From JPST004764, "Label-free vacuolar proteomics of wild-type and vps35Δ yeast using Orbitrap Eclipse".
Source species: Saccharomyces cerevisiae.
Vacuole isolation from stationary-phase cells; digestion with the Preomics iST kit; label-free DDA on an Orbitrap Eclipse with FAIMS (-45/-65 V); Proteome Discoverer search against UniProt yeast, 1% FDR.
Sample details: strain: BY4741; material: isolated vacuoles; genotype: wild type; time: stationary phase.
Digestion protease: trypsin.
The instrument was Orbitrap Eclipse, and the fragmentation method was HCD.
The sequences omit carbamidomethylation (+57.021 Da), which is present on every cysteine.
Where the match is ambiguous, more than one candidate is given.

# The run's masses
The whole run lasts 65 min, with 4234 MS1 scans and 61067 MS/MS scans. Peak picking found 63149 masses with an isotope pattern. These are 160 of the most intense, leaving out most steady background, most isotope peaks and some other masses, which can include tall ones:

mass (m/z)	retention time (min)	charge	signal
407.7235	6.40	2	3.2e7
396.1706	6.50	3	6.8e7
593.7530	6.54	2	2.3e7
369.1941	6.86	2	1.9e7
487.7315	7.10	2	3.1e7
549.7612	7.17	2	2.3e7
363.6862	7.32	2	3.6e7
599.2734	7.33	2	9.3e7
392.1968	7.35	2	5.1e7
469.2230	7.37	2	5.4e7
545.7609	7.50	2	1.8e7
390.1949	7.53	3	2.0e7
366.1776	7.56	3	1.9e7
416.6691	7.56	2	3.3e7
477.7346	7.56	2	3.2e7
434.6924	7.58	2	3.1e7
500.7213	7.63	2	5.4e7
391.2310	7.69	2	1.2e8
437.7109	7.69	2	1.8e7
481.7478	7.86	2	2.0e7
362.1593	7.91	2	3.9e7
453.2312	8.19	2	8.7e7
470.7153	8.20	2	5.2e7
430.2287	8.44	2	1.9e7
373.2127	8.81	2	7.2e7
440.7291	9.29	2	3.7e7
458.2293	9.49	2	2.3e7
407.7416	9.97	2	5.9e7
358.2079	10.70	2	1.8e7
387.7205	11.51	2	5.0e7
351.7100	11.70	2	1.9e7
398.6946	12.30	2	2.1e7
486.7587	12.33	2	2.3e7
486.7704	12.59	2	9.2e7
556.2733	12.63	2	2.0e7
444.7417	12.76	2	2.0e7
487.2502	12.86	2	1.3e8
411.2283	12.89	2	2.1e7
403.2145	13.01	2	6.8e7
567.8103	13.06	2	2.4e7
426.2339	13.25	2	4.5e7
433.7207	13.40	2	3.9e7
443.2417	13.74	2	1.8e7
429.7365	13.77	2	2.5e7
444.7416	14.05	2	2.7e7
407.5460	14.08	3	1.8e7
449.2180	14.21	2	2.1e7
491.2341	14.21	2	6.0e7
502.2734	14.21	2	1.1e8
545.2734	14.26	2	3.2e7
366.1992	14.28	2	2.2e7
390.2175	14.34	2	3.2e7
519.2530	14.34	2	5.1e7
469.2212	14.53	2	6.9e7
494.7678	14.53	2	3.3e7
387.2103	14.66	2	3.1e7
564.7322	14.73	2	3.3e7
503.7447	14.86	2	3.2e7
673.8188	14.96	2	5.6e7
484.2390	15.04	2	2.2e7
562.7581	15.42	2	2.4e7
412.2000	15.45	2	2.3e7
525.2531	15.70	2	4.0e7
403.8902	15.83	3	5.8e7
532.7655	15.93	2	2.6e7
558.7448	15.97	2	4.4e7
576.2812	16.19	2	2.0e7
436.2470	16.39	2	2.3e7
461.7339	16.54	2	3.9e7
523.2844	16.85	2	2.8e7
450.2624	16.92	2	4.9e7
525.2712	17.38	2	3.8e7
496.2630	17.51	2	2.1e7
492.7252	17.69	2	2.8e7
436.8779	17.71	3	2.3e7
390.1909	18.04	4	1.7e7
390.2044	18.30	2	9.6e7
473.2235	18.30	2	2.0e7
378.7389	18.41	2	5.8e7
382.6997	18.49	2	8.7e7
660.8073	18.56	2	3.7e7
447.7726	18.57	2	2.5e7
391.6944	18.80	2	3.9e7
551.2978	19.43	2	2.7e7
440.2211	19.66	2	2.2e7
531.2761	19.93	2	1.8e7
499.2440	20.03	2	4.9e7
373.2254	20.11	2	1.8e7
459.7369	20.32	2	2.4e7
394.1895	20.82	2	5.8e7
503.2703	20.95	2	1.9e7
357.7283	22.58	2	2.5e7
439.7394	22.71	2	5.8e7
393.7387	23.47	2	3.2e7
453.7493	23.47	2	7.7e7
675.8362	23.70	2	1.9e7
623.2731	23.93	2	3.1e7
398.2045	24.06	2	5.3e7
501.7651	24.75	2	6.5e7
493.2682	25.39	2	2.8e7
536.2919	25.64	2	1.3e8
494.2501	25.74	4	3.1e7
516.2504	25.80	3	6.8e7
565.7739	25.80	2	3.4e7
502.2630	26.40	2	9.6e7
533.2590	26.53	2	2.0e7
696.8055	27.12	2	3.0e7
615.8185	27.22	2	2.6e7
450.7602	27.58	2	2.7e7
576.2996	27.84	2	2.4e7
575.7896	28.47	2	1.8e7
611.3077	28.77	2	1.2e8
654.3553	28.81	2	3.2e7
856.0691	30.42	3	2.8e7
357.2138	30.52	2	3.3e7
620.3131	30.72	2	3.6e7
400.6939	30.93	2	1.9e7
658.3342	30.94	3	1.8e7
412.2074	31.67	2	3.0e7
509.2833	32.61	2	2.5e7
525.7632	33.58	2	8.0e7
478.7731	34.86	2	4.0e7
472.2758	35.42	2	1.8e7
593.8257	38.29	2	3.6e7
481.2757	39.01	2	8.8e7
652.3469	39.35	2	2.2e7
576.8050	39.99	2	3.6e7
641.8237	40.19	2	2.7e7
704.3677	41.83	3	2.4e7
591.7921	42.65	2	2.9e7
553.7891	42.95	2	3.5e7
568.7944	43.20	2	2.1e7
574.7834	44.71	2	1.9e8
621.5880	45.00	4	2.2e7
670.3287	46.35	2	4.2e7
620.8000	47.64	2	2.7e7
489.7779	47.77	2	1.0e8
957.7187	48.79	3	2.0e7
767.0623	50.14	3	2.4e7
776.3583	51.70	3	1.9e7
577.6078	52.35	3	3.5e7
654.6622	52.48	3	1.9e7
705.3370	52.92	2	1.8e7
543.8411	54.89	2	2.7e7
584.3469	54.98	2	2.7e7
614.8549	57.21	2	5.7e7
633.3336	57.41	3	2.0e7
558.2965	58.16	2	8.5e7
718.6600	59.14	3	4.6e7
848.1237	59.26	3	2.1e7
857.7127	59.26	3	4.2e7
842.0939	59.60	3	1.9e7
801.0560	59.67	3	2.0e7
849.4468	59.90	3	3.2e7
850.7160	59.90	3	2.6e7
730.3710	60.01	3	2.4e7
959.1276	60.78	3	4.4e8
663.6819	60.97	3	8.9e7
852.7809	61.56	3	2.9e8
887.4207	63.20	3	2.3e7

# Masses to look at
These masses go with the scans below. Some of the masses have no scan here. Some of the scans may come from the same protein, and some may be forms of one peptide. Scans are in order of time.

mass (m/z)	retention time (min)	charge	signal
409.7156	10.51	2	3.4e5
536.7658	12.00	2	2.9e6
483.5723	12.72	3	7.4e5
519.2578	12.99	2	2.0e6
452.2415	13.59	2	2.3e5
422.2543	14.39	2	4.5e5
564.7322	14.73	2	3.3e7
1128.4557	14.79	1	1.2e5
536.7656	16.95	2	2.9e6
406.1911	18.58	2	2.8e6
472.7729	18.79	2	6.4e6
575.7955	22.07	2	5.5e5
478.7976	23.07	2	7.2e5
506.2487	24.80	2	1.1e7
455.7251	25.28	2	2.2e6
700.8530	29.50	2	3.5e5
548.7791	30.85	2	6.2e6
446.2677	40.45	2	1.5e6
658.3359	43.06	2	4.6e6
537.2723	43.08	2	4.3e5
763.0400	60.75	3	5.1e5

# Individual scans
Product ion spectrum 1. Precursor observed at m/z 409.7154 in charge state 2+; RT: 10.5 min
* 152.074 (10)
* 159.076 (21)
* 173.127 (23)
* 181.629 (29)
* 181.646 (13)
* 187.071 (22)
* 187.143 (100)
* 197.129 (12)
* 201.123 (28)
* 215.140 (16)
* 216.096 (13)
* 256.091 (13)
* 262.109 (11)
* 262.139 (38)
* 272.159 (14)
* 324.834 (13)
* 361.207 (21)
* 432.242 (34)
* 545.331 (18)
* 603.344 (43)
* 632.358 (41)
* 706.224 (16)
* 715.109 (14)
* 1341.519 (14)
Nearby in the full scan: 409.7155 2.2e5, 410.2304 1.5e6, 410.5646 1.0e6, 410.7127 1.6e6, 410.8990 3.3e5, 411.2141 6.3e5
What it could be:
1) GESLAVDK	99%
Protein: Plasma membrane ATPase 1 (PMA1, P05030)
Ions assigned:
| m/z | ion |
|---|---|
| 159.076 | a2 |
| 187.071 | b2 |
| 256.091 | b3-H2O |
| 262.139 | y2 |
| 272.159 | internal SLA |
| 361.207 | y3 |
| 432.242 | y4 |
| 545.331 | y5 |
| 632.358 | y6 |

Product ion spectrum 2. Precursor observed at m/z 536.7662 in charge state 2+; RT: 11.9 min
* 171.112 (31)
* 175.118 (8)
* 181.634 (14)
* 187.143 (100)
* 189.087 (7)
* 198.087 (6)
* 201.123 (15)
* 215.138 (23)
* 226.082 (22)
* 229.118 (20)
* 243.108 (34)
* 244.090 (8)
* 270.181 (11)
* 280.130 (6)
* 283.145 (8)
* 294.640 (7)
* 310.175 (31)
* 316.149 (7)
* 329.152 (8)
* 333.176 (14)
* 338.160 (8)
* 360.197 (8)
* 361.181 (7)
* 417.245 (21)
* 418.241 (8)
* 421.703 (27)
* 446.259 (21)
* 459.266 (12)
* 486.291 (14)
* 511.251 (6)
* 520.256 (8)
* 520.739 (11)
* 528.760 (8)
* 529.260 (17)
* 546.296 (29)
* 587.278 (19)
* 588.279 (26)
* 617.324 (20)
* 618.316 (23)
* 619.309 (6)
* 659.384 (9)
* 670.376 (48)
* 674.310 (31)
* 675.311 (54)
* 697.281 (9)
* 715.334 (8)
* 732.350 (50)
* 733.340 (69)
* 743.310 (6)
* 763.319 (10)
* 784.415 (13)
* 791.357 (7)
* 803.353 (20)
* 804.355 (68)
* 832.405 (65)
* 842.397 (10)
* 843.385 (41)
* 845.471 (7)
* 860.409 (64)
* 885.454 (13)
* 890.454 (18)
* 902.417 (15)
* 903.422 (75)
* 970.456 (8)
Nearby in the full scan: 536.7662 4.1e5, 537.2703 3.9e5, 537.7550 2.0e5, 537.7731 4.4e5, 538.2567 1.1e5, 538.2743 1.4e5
What it could be:
1) AVVESPEGER	90%
Protein: Plasma membrane ATPase 1 (PMA1, P05030) (or a close relative)
Ions assigned:
| m/z | ion |
|---|---|
| 171.112 | b2 |
| 175.118 | y1 |
| 270.181 | b3 |
| 361.181 | y3 |
| 587.278 | y5 |
| 674.310 | y6 |
| 803.353 | y7 |
| 902.417 | y8 |

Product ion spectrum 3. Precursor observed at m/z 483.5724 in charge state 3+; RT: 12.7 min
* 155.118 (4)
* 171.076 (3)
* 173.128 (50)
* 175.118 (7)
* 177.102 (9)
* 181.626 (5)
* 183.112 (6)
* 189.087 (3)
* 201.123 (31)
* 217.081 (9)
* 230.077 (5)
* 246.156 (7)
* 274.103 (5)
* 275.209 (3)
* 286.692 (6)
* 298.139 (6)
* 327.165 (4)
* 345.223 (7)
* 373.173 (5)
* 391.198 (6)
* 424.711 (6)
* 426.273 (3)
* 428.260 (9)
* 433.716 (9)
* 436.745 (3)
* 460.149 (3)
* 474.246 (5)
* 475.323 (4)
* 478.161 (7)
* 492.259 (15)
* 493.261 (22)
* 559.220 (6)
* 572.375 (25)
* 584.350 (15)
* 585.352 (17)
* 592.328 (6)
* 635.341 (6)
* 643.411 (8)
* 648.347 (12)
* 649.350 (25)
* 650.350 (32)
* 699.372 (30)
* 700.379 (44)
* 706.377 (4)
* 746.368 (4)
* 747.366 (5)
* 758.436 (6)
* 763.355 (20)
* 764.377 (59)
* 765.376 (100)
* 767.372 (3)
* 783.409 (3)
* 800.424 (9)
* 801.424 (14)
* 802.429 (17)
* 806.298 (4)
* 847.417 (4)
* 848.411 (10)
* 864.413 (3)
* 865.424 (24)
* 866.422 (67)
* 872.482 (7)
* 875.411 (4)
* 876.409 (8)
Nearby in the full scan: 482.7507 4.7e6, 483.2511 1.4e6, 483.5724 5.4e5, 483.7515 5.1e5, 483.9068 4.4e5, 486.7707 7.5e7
What it could be:
1) M[+15.9949]TGDGVNDAPSLKK	90%
Protein: Plasma membrane ATPase 1 (PMA1, P05030) (or a close relative)
Ions assigned:
| m/z | ion |
|---|---|
| 275.209 | y2 |
| 286.692 | y5(2+) |
| 436.745 | y8(2+) |
| 460.149 | b5-H2O |
| 475.323 | y4 |
| 478.161 | b5 |
| 559.220 | b6-H2O |
| 572.375 | y5 |
| 643.411 | y6 |
| 758.436 | y7 |
| 806.298 | b8 |
| 872.482 | y8 |

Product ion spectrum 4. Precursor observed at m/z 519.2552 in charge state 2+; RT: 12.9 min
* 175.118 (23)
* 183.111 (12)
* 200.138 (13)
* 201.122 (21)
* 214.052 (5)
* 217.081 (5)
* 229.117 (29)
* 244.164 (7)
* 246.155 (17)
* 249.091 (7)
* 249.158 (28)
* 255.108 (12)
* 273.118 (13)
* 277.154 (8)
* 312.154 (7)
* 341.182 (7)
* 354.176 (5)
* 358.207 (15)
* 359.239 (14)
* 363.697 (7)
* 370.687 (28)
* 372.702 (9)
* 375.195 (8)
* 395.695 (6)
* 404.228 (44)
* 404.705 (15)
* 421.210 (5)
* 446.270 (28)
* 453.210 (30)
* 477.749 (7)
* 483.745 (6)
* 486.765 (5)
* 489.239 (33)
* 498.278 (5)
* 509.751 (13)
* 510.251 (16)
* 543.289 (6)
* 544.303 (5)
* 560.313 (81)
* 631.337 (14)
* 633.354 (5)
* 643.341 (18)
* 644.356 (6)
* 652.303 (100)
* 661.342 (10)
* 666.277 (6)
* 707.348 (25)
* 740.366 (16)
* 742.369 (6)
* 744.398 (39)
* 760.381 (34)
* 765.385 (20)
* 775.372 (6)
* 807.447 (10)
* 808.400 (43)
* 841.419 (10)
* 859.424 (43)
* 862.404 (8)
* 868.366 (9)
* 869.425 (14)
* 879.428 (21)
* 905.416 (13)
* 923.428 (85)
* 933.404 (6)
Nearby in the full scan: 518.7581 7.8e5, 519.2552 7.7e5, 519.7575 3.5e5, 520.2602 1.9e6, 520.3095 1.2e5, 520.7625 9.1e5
What it could be:
1) GTNIYNAER	99%
Protein: Plasma membrane ATPase 1 (PMA1, P05030) (or a close relative)
Ions assigned:
| m/z | ion |
|---|---|
| 175.118 | y1 |
| 255.108 | b3-H2O |
| 273.118 | b3 |
| 375.195 | y3 |
| 489.239 | y4 |
| 510.251 | precursor-H2O(2+) |
| 652.303 | y5 |
| 765.385 | y6 |
| 862.404 | y7-NH3 |
| 879.428 | y7 |

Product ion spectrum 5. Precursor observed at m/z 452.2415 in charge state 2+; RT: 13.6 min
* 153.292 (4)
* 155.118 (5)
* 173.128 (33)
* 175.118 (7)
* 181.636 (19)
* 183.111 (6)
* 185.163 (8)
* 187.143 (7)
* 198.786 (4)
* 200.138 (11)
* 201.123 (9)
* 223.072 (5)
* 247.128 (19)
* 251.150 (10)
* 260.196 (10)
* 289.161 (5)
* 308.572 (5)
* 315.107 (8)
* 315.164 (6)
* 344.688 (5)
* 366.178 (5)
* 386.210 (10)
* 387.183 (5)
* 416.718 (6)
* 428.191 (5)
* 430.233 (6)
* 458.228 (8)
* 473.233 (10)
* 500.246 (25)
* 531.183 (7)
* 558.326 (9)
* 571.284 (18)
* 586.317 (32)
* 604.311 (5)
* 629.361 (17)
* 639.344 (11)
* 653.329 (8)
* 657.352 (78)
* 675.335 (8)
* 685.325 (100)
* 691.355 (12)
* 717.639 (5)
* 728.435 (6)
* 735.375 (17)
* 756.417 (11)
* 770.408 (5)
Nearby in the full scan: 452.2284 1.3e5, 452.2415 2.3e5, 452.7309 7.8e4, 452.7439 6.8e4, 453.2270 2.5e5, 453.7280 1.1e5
What it could be:
1) KADTGIAVE	99%
Protein: Plasma membrane ATPase 1 (PMA1, P05030) (or a close relative)
Ions assigned:
| m/z | ion |
|---|---|
| 183.111 | b2-NH3 |
| 200.138 | b2 |
| 247.128 | y2 |
| 315.164 | b3 |
| 387.183 | internal DTGI |
| 473.233 | b5 |
| 558.326 | a6 |
| 586.317 | b6 |
| 629.361 | a7 |
| 639.344 | b7-H2O |
| 657.352 | b7 |
| 756.417 | b8 |

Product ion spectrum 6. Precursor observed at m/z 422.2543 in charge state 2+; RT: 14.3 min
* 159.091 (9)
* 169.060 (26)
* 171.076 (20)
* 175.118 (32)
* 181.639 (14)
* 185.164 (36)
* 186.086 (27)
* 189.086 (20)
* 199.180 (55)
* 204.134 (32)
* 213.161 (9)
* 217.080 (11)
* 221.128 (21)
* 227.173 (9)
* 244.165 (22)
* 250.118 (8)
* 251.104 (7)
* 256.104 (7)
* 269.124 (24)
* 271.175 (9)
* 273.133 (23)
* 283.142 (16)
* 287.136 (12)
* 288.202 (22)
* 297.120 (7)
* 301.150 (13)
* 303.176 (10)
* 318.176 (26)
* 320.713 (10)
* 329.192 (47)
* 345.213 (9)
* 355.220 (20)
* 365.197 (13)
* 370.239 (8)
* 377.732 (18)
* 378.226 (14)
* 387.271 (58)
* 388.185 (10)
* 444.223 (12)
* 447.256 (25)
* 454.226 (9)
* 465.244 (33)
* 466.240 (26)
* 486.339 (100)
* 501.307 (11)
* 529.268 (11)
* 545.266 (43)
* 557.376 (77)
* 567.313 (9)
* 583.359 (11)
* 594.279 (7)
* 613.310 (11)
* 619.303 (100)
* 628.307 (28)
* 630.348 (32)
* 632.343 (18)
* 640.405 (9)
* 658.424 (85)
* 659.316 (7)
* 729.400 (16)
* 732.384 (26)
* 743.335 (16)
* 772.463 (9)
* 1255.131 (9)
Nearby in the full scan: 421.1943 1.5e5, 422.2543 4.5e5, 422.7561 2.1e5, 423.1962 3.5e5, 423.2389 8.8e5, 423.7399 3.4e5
What it could be:
1) ANTAVVIR	99%
Protein: Plasma membrane ATPase 1 (PMA1, P05030)
Ions assigned:
| m/z | ion |
|---|---|
| 169.060 | b2-NH3 |
| 175.118 | y1 |
| 186.086 | b2 |
| 269.124 | b3-H2O |
| 271.175 | y2-NH3 |
| 287.136 | b3 |
| 288.202 | y2 |
| 320.713 | y6-H2O(2+) |
| 377.732 | y7-H2O(2+) |
| 378.226 | y7-NH3(2+) |
| 387.271 | y3 |
| 486.339 | y4 |
| 557.376 | y5 |
| 658.424 | y6 |
| 772.463 | y7 |

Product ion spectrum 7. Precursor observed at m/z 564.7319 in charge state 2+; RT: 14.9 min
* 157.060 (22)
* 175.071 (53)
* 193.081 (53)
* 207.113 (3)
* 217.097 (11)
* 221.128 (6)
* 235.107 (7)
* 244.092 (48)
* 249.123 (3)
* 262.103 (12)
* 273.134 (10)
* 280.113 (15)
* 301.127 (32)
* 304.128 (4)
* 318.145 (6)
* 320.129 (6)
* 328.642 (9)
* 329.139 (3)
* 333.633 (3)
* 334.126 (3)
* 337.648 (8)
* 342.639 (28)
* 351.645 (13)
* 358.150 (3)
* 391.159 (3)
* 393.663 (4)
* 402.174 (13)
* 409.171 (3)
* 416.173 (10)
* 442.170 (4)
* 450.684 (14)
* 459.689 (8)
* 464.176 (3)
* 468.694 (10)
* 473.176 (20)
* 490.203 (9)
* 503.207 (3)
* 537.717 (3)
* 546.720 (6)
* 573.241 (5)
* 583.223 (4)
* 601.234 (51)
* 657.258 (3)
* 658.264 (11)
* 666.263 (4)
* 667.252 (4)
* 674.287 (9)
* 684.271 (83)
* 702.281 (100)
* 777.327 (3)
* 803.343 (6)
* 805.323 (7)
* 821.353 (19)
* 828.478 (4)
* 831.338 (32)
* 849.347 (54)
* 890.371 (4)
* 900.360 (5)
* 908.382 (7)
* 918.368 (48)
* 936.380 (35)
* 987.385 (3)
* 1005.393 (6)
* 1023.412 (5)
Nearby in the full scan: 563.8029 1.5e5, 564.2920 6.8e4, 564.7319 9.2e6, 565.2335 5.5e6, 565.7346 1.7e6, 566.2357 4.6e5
What it could be:
1) HYGDQTFSSS	99%
Protein: Plasma membrane ATPase 1 (PMA1, P05030)
Ions assigned:
| m/z | ion |
|---|---|
| 175.071 | y2-H2O |
| 193.081 | y2 |
| 207.113 | internal FS-CO |
| 217.097 | internal FS-H2O |
| 221.128 | internal TF-CO |
| 235.107 | internal FS |
| 244.092 | internal DQ |
| 249.123 | internal TF |
| 262.103 | y3-H2O |
| 273.134 | a2 |
| 280.113 | y3 |
| 301.127 | b2 |
| 342.639 | b6-H2O(2+) |
| 351.645 | b6(2+) |
| 358.150 | b3 |
| 409.171 | y4-H2O |
| 416.173 | b7-H2O(2+) |
| 459.689 | b8-H2O(2+) |
| 464.176 | internal YGDQ |
| 468.694 | b8(2+) |
| 473.176 | b4 |
| 503.207 | b9-H2O(2+) |
| 573.241 | a5 |
| 583.223 | b5-H2O |
| 601.234 | b5 |
| 674.287 | a6 |
| 684.271 | b6-H2O |
| 702.281 | b6 |
| 821.353 | a7 |
| 831.338 | b7-H2O |
| 849.347 | b7 |
| 908.382 | a8 |
| 918.368 | b8-H2O |
| 936.380 | b8 |
| 1005.393 | b9-H2O |
| 1023.412 | b9 |

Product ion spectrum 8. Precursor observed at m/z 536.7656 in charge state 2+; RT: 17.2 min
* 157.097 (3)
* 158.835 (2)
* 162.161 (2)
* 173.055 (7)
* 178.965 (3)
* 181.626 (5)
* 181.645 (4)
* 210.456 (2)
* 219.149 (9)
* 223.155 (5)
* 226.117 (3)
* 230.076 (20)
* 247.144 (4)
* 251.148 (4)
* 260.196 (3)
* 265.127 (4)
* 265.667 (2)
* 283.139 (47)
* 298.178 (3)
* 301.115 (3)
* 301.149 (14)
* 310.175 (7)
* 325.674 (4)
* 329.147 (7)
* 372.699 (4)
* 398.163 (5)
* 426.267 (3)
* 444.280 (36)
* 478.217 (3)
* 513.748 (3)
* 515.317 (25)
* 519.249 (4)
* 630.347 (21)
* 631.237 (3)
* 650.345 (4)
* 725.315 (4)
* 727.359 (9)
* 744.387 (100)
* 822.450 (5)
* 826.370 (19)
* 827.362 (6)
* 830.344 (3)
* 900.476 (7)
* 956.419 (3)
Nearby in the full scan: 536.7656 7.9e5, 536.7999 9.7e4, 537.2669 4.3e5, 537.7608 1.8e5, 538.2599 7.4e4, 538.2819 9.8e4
What it could be:
1) GDGVNDAPSLK	99%
Protein: Plasma membrane ATPase 1 (PMA1, P05030) (or a close relative)
Ions assigned:
| m/z | ion |
|---|---|
| 157.097 | internal GV |
| 173.055 | b2 |
| 230.076 | b3 |
| 260.196 | y2 |
| 301.115 | internal NDA |
| 301.149 | a4 |
| 329.147 | b4 |
| 372.699 | y7(2+) |
| 398.163 | internal NDAP |
| 426.267 | y4-H2O |
| 444.280 | y4 |
| 515.317 | y5 |
| 630.347 | y6 |
| 727.359 | y7-NH3 |
| 744.387 | y7 |
| 900.476 | y9 |

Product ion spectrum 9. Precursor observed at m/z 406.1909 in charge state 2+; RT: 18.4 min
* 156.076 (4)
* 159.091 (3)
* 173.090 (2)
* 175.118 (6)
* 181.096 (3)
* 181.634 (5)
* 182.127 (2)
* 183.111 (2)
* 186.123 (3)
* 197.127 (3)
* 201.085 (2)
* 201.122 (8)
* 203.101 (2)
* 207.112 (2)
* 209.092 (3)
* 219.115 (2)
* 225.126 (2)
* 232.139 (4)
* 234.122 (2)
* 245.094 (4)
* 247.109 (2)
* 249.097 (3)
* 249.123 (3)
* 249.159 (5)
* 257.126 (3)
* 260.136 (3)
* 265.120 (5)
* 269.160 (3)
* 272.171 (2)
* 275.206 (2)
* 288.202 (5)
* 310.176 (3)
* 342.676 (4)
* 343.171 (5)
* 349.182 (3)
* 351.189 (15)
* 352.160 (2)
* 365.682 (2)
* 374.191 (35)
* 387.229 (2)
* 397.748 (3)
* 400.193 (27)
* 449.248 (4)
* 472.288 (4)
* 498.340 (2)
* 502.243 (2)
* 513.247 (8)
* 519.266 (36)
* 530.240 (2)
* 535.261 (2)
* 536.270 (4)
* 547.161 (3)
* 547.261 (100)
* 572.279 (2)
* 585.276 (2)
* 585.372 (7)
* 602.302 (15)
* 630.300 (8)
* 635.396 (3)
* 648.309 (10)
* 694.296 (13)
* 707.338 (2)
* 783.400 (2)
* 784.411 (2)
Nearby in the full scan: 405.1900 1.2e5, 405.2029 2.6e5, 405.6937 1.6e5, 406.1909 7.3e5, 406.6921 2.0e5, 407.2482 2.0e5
What it could be:
1) RGEGFM[+15.9949]V	90%
Protein: Plasma membrane ATPase 1 (PMA1, P05030)
Ions assigned:
| m/z | ion |
|---|---|
| 201.122 | y2-CH4SO |
| 247.109 | y2-H2O |
| 265.120 | y2 |
| 343.171 | b3 |
| 374.191 | precursor-CH4SO(2+) |
| 400.193 | b4 |
| 519.266 | a5 |
| 547.261 | b5 |
| 630.300 | b6-CH4SO |
| 694.296 | b6 |

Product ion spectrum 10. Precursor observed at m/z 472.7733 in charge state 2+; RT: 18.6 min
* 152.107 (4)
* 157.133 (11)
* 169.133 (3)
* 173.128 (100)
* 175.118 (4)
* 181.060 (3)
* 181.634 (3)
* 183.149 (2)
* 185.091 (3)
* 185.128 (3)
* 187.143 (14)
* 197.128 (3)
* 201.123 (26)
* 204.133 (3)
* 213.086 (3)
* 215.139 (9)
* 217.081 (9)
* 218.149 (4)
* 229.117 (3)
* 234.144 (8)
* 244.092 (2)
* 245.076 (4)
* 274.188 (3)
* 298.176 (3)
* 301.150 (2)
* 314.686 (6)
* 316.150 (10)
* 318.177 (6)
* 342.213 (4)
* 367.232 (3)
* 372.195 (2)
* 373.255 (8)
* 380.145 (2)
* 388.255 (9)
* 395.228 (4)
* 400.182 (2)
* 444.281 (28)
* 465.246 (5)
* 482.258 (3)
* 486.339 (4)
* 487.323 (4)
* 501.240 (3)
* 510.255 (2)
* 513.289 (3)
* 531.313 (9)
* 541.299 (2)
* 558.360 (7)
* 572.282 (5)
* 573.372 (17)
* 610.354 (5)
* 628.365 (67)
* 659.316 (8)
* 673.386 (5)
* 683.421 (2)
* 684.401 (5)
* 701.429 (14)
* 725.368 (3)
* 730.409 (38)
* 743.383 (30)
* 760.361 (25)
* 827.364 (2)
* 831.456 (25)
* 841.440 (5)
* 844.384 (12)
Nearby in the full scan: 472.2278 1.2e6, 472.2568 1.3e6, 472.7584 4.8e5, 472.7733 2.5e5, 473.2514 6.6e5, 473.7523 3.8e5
What it could be:
1) LTGDAVGIAK	99%
Protein: Plasma membrane ATPase 1 (PMA1, P05030) (or a close relative)
Ions assigned:
| m/z | ion |
|---|---|
| 187.143 | a2 |
| 197.128 | b2-H2O |
| 201.123 | y2-NH3 |
| 215.139 | b2 |
| 218.149 | y2 |
| 244.092 | internal GDA |
| 388.255 | y4 |
| 487.323 | y5 |
| 558.360 | y6 |
| 673.386 | y7 |
| 730.409 | y8 |
| 831.456 | y9 |

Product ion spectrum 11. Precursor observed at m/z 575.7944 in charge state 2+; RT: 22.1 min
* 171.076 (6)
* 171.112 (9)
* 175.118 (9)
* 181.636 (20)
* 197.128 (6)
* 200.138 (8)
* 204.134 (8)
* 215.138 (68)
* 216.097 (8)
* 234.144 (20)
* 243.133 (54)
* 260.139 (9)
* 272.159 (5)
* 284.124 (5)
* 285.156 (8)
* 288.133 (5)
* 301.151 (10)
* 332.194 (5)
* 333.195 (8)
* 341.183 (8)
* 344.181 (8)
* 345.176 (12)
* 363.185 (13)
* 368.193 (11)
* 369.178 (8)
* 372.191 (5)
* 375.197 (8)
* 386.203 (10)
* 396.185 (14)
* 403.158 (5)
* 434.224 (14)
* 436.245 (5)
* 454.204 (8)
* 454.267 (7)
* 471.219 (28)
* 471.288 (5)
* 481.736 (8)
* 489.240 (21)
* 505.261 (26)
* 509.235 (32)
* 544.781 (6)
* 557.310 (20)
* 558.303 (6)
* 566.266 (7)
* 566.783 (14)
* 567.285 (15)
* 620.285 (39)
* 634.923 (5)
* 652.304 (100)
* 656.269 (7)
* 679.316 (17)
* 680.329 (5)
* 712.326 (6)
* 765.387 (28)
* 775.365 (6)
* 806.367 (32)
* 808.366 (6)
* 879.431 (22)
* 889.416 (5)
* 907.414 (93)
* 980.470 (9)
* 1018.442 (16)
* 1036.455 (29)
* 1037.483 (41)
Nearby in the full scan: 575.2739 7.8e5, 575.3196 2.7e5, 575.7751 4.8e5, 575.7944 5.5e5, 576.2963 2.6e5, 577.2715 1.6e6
Compared with scan 4, the neutral mass is about 113.08 Da heavier. Recurring here: scan 4's y1, y3, y4, y5, y6 and y7. Shifted by that mass: scan 4's b3 to 386.203 (b4 here).
What it could be:
1) LGTNIYNAER	99%
Protein: Plasma membrane ATPase 1 (PMA1, P05030) (or a close relative)
Ions assigned:
| m/z | ion |
|---|---|
| 171.112 | b2 |
| 175.118 | y1 |
| 272.159 | b3 |
| 368.193 | b4-H2O |
| 369.178 | b4-NH3 |
| 375.197 | y3 |
| 386.203 | b4 |
| 481.736 | y8-H2O(2+) |
| 489.240 | y4 |
| 566.783 | precursor-H2O(2+) |
| 567.285 | precursor-NH3(2+) |
| 652.304 | y5 |
| 765.387 | y6 |
| 879.431 | y7 |
| 980.470 | y8 |
| 1037.483 | y9 |

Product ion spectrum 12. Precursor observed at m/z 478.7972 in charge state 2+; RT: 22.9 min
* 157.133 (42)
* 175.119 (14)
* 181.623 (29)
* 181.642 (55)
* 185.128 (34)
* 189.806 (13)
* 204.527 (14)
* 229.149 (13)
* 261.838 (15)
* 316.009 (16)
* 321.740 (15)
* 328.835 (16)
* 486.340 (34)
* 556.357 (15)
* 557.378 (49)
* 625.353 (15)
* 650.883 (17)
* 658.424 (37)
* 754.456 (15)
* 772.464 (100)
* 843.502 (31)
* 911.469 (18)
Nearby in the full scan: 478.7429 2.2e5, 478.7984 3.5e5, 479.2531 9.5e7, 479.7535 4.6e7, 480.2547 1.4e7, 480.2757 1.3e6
Against scan 6, the neutral mass is about 113.09 Da heavier. Shared peaks include scan 6's y1, y4, y5, y6 and y7.
What it could be:
1) LANTAVVIR	99%
Protein: Plasma membrane ATPase 1 (PMA1, P05030)
Ions assigned:
| m/z | ion |
|---|---|
| 157.133 | a2 |
| 175.119 | y1 |
| 185.128 | b2 |
| 486.340 | y4 |
| 557.378 | y5 |
| 658.424 | y6 |
| 754.456 | y7-H2O |
| 772.464 | y7 |
| 843.502 | y8 |

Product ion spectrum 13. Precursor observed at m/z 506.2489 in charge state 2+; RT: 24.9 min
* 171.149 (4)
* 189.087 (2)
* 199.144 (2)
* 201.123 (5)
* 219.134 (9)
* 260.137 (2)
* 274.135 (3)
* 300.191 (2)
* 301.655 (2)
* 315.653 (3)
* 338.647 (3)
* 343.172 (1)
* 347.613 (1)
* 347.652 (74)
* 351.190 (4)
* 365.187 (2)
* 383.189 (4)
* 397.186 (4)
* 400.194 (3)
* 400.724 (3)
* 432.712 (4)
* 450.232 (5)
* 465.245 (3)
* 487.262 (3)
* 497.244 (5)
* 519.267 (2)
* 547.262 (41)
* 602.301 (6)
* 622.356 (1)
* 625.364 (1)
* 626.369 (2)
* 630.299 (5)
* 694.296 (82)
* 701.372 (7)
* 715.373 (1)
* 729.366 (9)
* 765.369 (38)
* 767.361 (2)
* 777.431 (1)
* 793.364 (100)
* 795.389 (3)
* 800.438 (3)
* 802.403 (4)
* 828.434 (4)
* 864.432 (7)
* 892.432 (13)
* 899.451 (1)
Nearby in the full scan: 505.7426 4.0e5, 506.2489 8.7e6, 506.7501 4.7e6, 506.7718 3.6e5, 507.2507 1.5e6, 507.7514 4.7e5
Against scan 9, the neutral mass is about 200.12 Da heavier. Recurring here: that scan's b3, b4, b5 and b6.
What it could be:
1) RGEGFM[+15.9949]VVT	99%
Protein: Plasma membrane ATPase 1 (PMA1, P05030)
Ions assigned:
| m/z | ion |
|---|---|
| 171.149 | internal VV-CO |
| 199.144 | internal VV |
| 201.123 | y2-H2O |
| 219.134 | y2 |
| 274.135 | b5(2+) |
| 300.191 | y3-H2O |
| 338.647 | b6-H2O(2+) |
| 343.172 | b3 |
| 347.652 | b6(2+) |
| 397.186 | b7(2+) |
| 400.194 | b4 |
| 497.244 | precursor-H2O(2+) |
| 519.267 | a5 |
| 547.262 | b5 |
| 630.299 | b6-CH4SO |
| 694.296 | b6 |
| 729.366 | b7-CH4SO |
| 765.369 | a7 |
| 793.364 | b7 |
| 828.434 | b8-CH4SO |
| 892.432 | b8 |

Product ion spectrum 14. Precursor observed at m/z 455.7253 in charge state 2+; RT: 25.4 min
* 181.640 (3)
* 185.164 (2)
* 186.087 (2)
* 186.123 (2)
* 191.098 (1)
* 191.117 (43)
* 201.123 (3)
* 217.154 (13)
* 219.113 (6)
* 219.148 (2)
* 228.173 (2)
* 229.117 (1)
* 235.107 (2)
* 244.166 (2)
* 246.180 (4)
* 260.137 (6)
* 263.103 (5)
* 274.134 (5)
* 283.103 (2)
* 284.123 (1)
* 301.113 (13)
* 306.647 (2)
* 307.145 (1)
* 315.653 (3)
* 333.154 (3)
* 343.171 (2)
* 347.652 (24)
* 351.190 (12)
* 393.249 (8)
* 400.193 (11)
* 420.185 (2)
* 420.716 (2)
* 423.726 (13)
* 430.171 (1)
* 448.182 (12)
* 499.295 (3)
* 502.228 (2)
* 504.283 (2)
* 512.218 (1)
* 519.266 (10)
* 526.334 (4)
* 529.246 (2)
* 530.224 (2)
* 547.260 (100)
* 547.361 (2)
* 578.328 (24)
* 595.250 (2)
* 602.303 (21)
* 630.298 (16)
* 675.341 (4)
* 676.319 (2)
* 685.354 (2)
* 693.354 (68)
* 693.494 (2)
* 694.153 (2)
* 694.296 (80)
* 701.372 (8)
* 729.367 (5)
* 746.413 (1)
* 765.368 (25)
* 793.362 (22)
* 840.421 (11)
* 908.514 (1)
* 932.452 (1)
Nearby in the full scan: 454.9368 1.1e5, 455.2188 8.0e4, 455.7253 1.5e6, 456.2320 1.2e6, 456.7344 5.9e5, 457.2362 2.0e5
Relative to scan 9, this peptide measures about 99.07 Da heavier. Shared peaks include scan 9's b3, b4, b5 and b6.
What it could be:
1) RGEGFM[+15.9949]VV	95%
Protein: Plasma membrane ATPase 1 (PMA1, P05030)
Ions assigned:
| m/z | ion |
|---|---|
| 217.154 | y2 |
| 274.134 | b5(2+) |
| 343.171 | b3 |
| 347.652 | b6(2+) |
| 400.193 | b4 |
| 423.726 | precursor-CH4SO(2+) |
| 504.283 | y5-CH4SO |
| 519.266 | a5 |
| 529.246 | b5-H2O |
| 547.260 | b5 |
| 630.298 | b6-CH4SO |
| 694.296 | b6 |
| 729.367 | b7-CH4SO |
| 765.368 | a7 |
| 793.362 | b7 |

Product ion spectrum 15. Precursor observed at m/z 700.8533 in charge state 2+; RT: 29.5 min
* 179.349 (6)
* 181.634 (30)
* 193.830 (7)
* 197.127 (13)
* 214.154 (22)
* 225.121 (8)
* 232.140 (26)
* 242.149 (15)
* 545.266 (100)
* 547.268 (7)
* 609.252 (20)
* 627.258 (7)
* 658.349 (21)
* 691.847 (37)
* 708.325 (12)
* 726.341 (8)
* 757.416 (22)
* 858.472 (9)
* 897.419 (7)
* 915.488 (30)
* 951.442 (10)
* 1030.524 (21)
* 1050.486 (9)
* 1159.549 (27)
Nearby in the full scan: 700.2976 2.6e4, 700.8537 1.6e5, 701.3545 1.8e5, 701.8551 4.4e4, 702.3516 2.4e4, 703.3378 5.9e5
What it could be:
1) QLEDGTVIPTDGR	99%
Protein: Plasma membrane ATPase 1 (PMA1, P05030)
Ions assigned:
| m/z | ion |
|---|---|
| 214.154 | a2 |
| 225.121 | b2-NH3 |
| 232.140 | y2 |
| 242.149 | b2 |
| 545.266 | y5 |
| 627.258 | b6-NH3 |
| 658.349 | y6 |
| 691.847 | precursor-H2O(2+) |
| 757.416 | y7 |
| 858.472 | y8 |
| 915.488 | y9 |
| 1030.524 | y10 |
| 1159.549 | y11 |

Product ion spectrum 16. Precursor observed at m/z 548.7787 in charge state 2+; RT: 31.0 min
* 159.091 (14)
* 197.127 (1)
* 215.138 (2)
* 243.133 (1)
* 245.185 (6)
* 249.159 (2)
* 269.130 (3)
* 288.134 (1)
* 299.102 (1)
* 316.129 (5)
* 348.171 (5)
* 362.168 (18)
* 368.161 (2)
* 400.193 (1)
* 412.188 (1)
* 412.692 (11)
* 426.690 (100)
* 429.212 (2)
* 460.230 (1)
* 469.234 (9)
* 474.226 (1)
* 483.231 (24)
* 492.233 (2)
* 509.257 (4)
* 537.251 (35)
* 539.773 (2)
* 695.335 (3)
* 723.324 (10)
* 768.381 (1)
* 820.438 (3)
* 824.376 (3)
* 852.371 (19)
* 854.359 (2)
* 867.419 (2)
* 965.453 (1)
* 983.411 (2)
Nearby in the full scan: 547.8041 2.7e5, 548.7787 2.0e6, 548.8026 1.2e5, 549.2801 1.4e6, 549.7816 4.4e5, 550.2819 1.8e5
What it could be:
1) RGEGHWEIL	98%
Protein: Plasma membrane ATPase 1 (PMA1, P05030) (or a close relative)
Ions assigned:
| m/z | ion |
|---|---|
| 159.091 | imm(W) |
| 215.138 | internal EI-CO |
| 243.133 | internal EI |
| 245.185 | y2 |
| 269.130 | b5(2+) |
| 288.134 | internal WE-CO |
| 316.129 | internal WE |
| 362.168 | b6(2+) |
| 400.193 | b4 |
| 426.690 | b7(2+) |
| 429.212 | internal WEI |
| 474.226 | b8-H2O(2+) |
| 483.231 | b8(2+) |
| 509.257 | a5 |
| 537.251 | b5 |
| 539.773 | precursor-H2O(2+) |
| 695.335 | a6 |
| 723.324 | b6 |
| 824.376 | a7 |
| 852.371 | b7 |
| 965.453 | b8 |

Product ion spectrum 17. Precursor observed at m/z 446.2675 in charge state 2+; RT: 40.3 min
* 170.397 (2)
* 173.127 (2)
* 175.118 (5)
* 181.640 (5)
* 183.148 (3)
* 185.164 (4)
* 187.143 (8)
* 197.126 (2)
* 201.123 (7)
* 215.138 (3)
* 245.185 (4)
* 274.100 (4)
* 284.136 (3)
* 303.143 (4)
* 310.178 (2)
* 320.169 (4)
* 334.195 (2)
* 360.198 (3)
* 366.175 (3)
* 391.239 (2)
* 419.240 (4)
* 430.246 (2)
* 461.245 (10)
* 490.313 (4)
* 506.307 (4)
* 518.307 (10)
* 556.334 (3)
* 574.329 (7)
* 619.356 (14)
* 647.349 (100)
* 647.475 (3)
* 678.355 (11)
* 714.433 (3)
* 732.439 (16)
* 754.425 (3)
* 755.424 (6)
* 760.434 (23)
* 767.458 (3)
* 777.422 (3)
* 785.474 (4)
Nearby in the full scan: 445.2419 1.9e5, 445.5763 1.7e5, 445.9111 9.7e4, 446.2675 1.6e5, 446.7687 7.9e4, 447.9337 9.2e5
What it could be:
1) YRVVEIL	95%
Protein: Plasma membrane ATPase 1 (PMA1, P05030) (or a close relative)
Ions assigned:
| m/z | ion |
|---|---|
| 245.185 | y2 |
| 303.143 | b2-NH3 |
| 320.169 | b2 |
| 419.240 | b3 |
| 490.313 | a4 |
| 518.307 | b4 |
| 619.356 | a5 |
| 647.349 | b5 |
| 732.439 | a6 |
| 760.434 | b6 |

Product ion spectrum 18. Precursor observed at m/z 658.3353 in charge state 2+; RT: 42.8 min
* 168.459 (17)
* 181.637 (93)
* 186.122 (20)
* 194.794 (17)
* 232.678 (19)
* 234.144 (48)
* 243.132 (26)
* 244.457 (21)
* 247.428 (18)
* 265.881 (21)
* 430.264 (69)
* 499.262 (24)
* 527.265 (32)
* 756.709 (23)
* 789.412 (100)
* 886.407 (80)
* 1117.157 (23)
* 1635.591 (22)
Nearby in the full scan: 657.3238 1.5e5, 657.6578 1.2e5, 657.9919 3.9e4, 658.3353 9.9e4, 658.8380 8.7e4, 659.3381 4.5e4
What it could be:
1) LEFHPFDPVSK	80%
Protein: Plasma membrane ATPase 1 (PMA1, P05030) (or a close relative), if the peptide is right
Ions assigned:
| m/z | ion |
|---|---|
| 234.144 | y2 |
| 243.132 | b2 |
| 430.264 | y4 |
| 499.262 | a4 |
| 527.265 | b4 |
| 789.412 | y7 |
| 886.407 | b7 |

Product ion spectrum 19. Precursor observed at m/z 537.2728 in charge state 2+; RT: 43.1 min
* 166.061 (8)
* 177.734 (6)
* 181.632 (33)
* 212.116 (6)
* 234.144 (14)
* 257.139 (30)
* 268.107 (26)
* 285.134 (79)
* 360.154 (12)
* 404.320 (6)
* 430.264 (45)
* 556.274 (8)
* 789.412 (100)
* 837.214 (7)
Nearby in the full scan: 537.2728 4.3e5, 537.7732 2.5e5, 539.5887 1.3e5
What it could be:
1) FHPFDPVSK	75%
Protein: Plasma membrane ATPase 1 (PMA1, P05030) (or a close relative), if the peptide is right
Ions assigned:
| m/z | ion |
|---|---|
| 234.144 | y2 |
| 257.139 | a2 |
| 285.134 | b2 |
| 360.154 | internal PFD |
| 430.264 | y4 |
| 556.274 | internal PFDPV |
| 789.412 | y7 |

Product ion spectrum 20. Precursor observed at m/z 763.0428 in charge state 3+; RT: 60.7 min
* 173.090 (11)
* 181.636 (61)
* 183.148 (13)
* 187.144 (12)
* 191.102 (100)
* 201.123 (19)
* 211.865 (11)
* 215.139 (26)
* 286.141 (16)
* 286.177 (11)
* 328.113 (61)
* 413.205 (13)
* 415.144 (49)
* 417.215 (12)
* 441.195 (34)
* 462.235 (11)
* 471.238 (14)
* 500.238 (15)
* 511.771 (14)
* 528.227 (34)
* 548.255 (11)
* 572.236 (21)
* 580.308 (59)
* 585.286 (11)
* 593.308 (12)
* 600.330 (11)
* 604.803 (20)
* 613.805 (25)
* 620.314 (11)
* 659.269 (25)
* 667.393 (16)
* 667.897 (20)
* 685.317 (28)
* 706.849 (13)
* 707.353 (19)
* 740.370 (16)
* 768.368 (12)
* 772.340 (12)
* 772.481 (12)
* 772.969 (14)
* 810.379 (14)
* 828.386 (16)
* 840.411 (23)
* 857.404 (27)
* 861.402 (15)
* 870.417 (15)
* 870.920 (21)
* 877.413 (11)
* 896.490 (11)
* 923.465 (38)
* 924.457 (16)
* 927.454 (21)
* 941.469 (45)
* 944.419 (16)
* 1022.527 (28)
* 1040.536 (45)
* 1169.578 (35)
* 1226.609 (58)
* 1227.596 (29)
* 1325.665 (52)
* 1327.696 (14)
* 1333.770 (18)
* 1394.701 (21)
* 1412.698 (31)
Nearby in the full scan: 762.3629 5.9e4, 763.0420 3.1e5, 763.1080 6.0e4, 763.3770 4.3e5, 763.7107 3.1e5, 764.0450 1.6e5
What it could be:
1) LSLHEPYTVEGVSPDDLMLTA	99%
Protein: Plasma membrane ATPase 1 (PMA1, P05030) (or a close relative)
Ions assigned:
| m/z | ion |
|---|---|
| 173.090 | y2-H2O |
| 187.144 | internal LT-CO |
| 191.102 | y2 |
| 201.123 | b2 |
| 215.139 | internal LT |
| 286.141 | internal VEG |
| 286.177 | y3-H2O |
| 328.113 | internal PDD |
| 415.144 | internal SPDD |
| 417.215 | y4-H2O |
| 441.195 | internal PDDL |
| 462.235 | b8-H2O(2+) |
| 471.238 | b8(2+) |
| 511.771 | b9-H2O(2+) |
| 572.236 | internal PDDLM |
| 580.308 | b5 |
| 585.286 | b10(2+) |
| 604.803 | b11-H2O(2+) |
| 613.805 | b11(2+) |
| 685.317 | internal PDDLML |
| 706.849 | b13(2+) |
| 707.353 | b13(2+) 13C |
| 840.411 | b7 |
| 857.404 | y8-H2O |
| 861.402 | b16-H2O(2+) |
| 870.417 | b16(2+) |
| 870.920 | b16(2+) 13C |
| 923.465 | b8-H2O |
| 941.469 | b8 |
| 1022.527 | b9-H2O |
| 1040.536 | b9 |
| 1169.578 | b10 |
| 1226.609 | b11 |
| 1325.665 | b12 |
| 1394.701 | b13-H2O |
| 1412.698 | b13 |

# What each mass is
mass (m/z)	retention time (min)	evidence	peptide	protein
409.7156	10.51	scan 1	GESLAVDK	PMA1
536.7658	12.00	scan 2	AVVESPEGER	PMA1 (or a close relative)
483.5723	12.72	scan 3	M[+15.9949]TGDGVNDAPSLKK	PMA1 (or a close relative)
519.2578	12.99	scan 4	GTNIYNAER	PMA1 (or a close relative)
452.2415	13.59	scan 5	KADTGIAVE	PMA1 (or a close relative)
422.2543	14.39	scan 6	ANTAVVIR	PMA1
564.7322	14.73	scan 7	HYGDQTFSSS	PMA1
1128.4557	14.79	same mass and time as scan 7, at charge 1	HYGDQTFSSS	PMA1
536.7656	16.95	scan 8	GDGVNDAPSLK	PMA1 (or a close relative)
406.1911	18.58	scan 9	RGEGFM[+15.9949]V	PMA1
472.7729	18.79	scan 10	LTGDAVGIAK	PMA1 (or a close relative)
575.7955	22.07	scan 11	LGTNIYNAER	PMA1 (or a close relative)
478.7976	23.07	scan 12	LANTAVVIR	PMA1
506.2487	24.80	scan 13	RGEGFM[+15.9949]VVT	PMA1
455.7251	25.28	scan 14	RGEGFM[+15.9949]VV	PMA1
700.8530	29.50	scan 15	QLEDGTVIPTDGR	PMA1
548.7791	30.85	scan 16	RGEGHWEIL	PMA1 (or a close relative)
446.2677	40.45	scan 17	YRVVEIL	PMA1 (or a close relative)
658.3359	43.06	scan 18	LEFHPFDPVSK (uncertain)	PMA1 (or a close relative), if the peptide is right
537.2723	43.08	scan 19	FHPFDPVSK (uncertain)	PMA1 (or a close relative), if the peptide is right
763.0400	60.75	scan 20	LSLHEPYTVEGVSPDDLMLTA	PMA1 (or a close relative)

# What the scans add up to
- Scans 1, 2, 3, 4, 5, 6, 7, 8, 9, 10, 11, 12, 13, 14, 15, 16, 17 and 20: 18 peptides of Plasma membrane ATPase 1 (PMA1, P05030). These scans cover residues 176-184, 203-215, 232-249, 253-261, 388-408, 460-469, 519-527, 557-566, 574-583, 616-622 and 631-652 of its 918 residues. 10 of the peptides could also come from a close relative. Scans 18 and 19 may belong here too.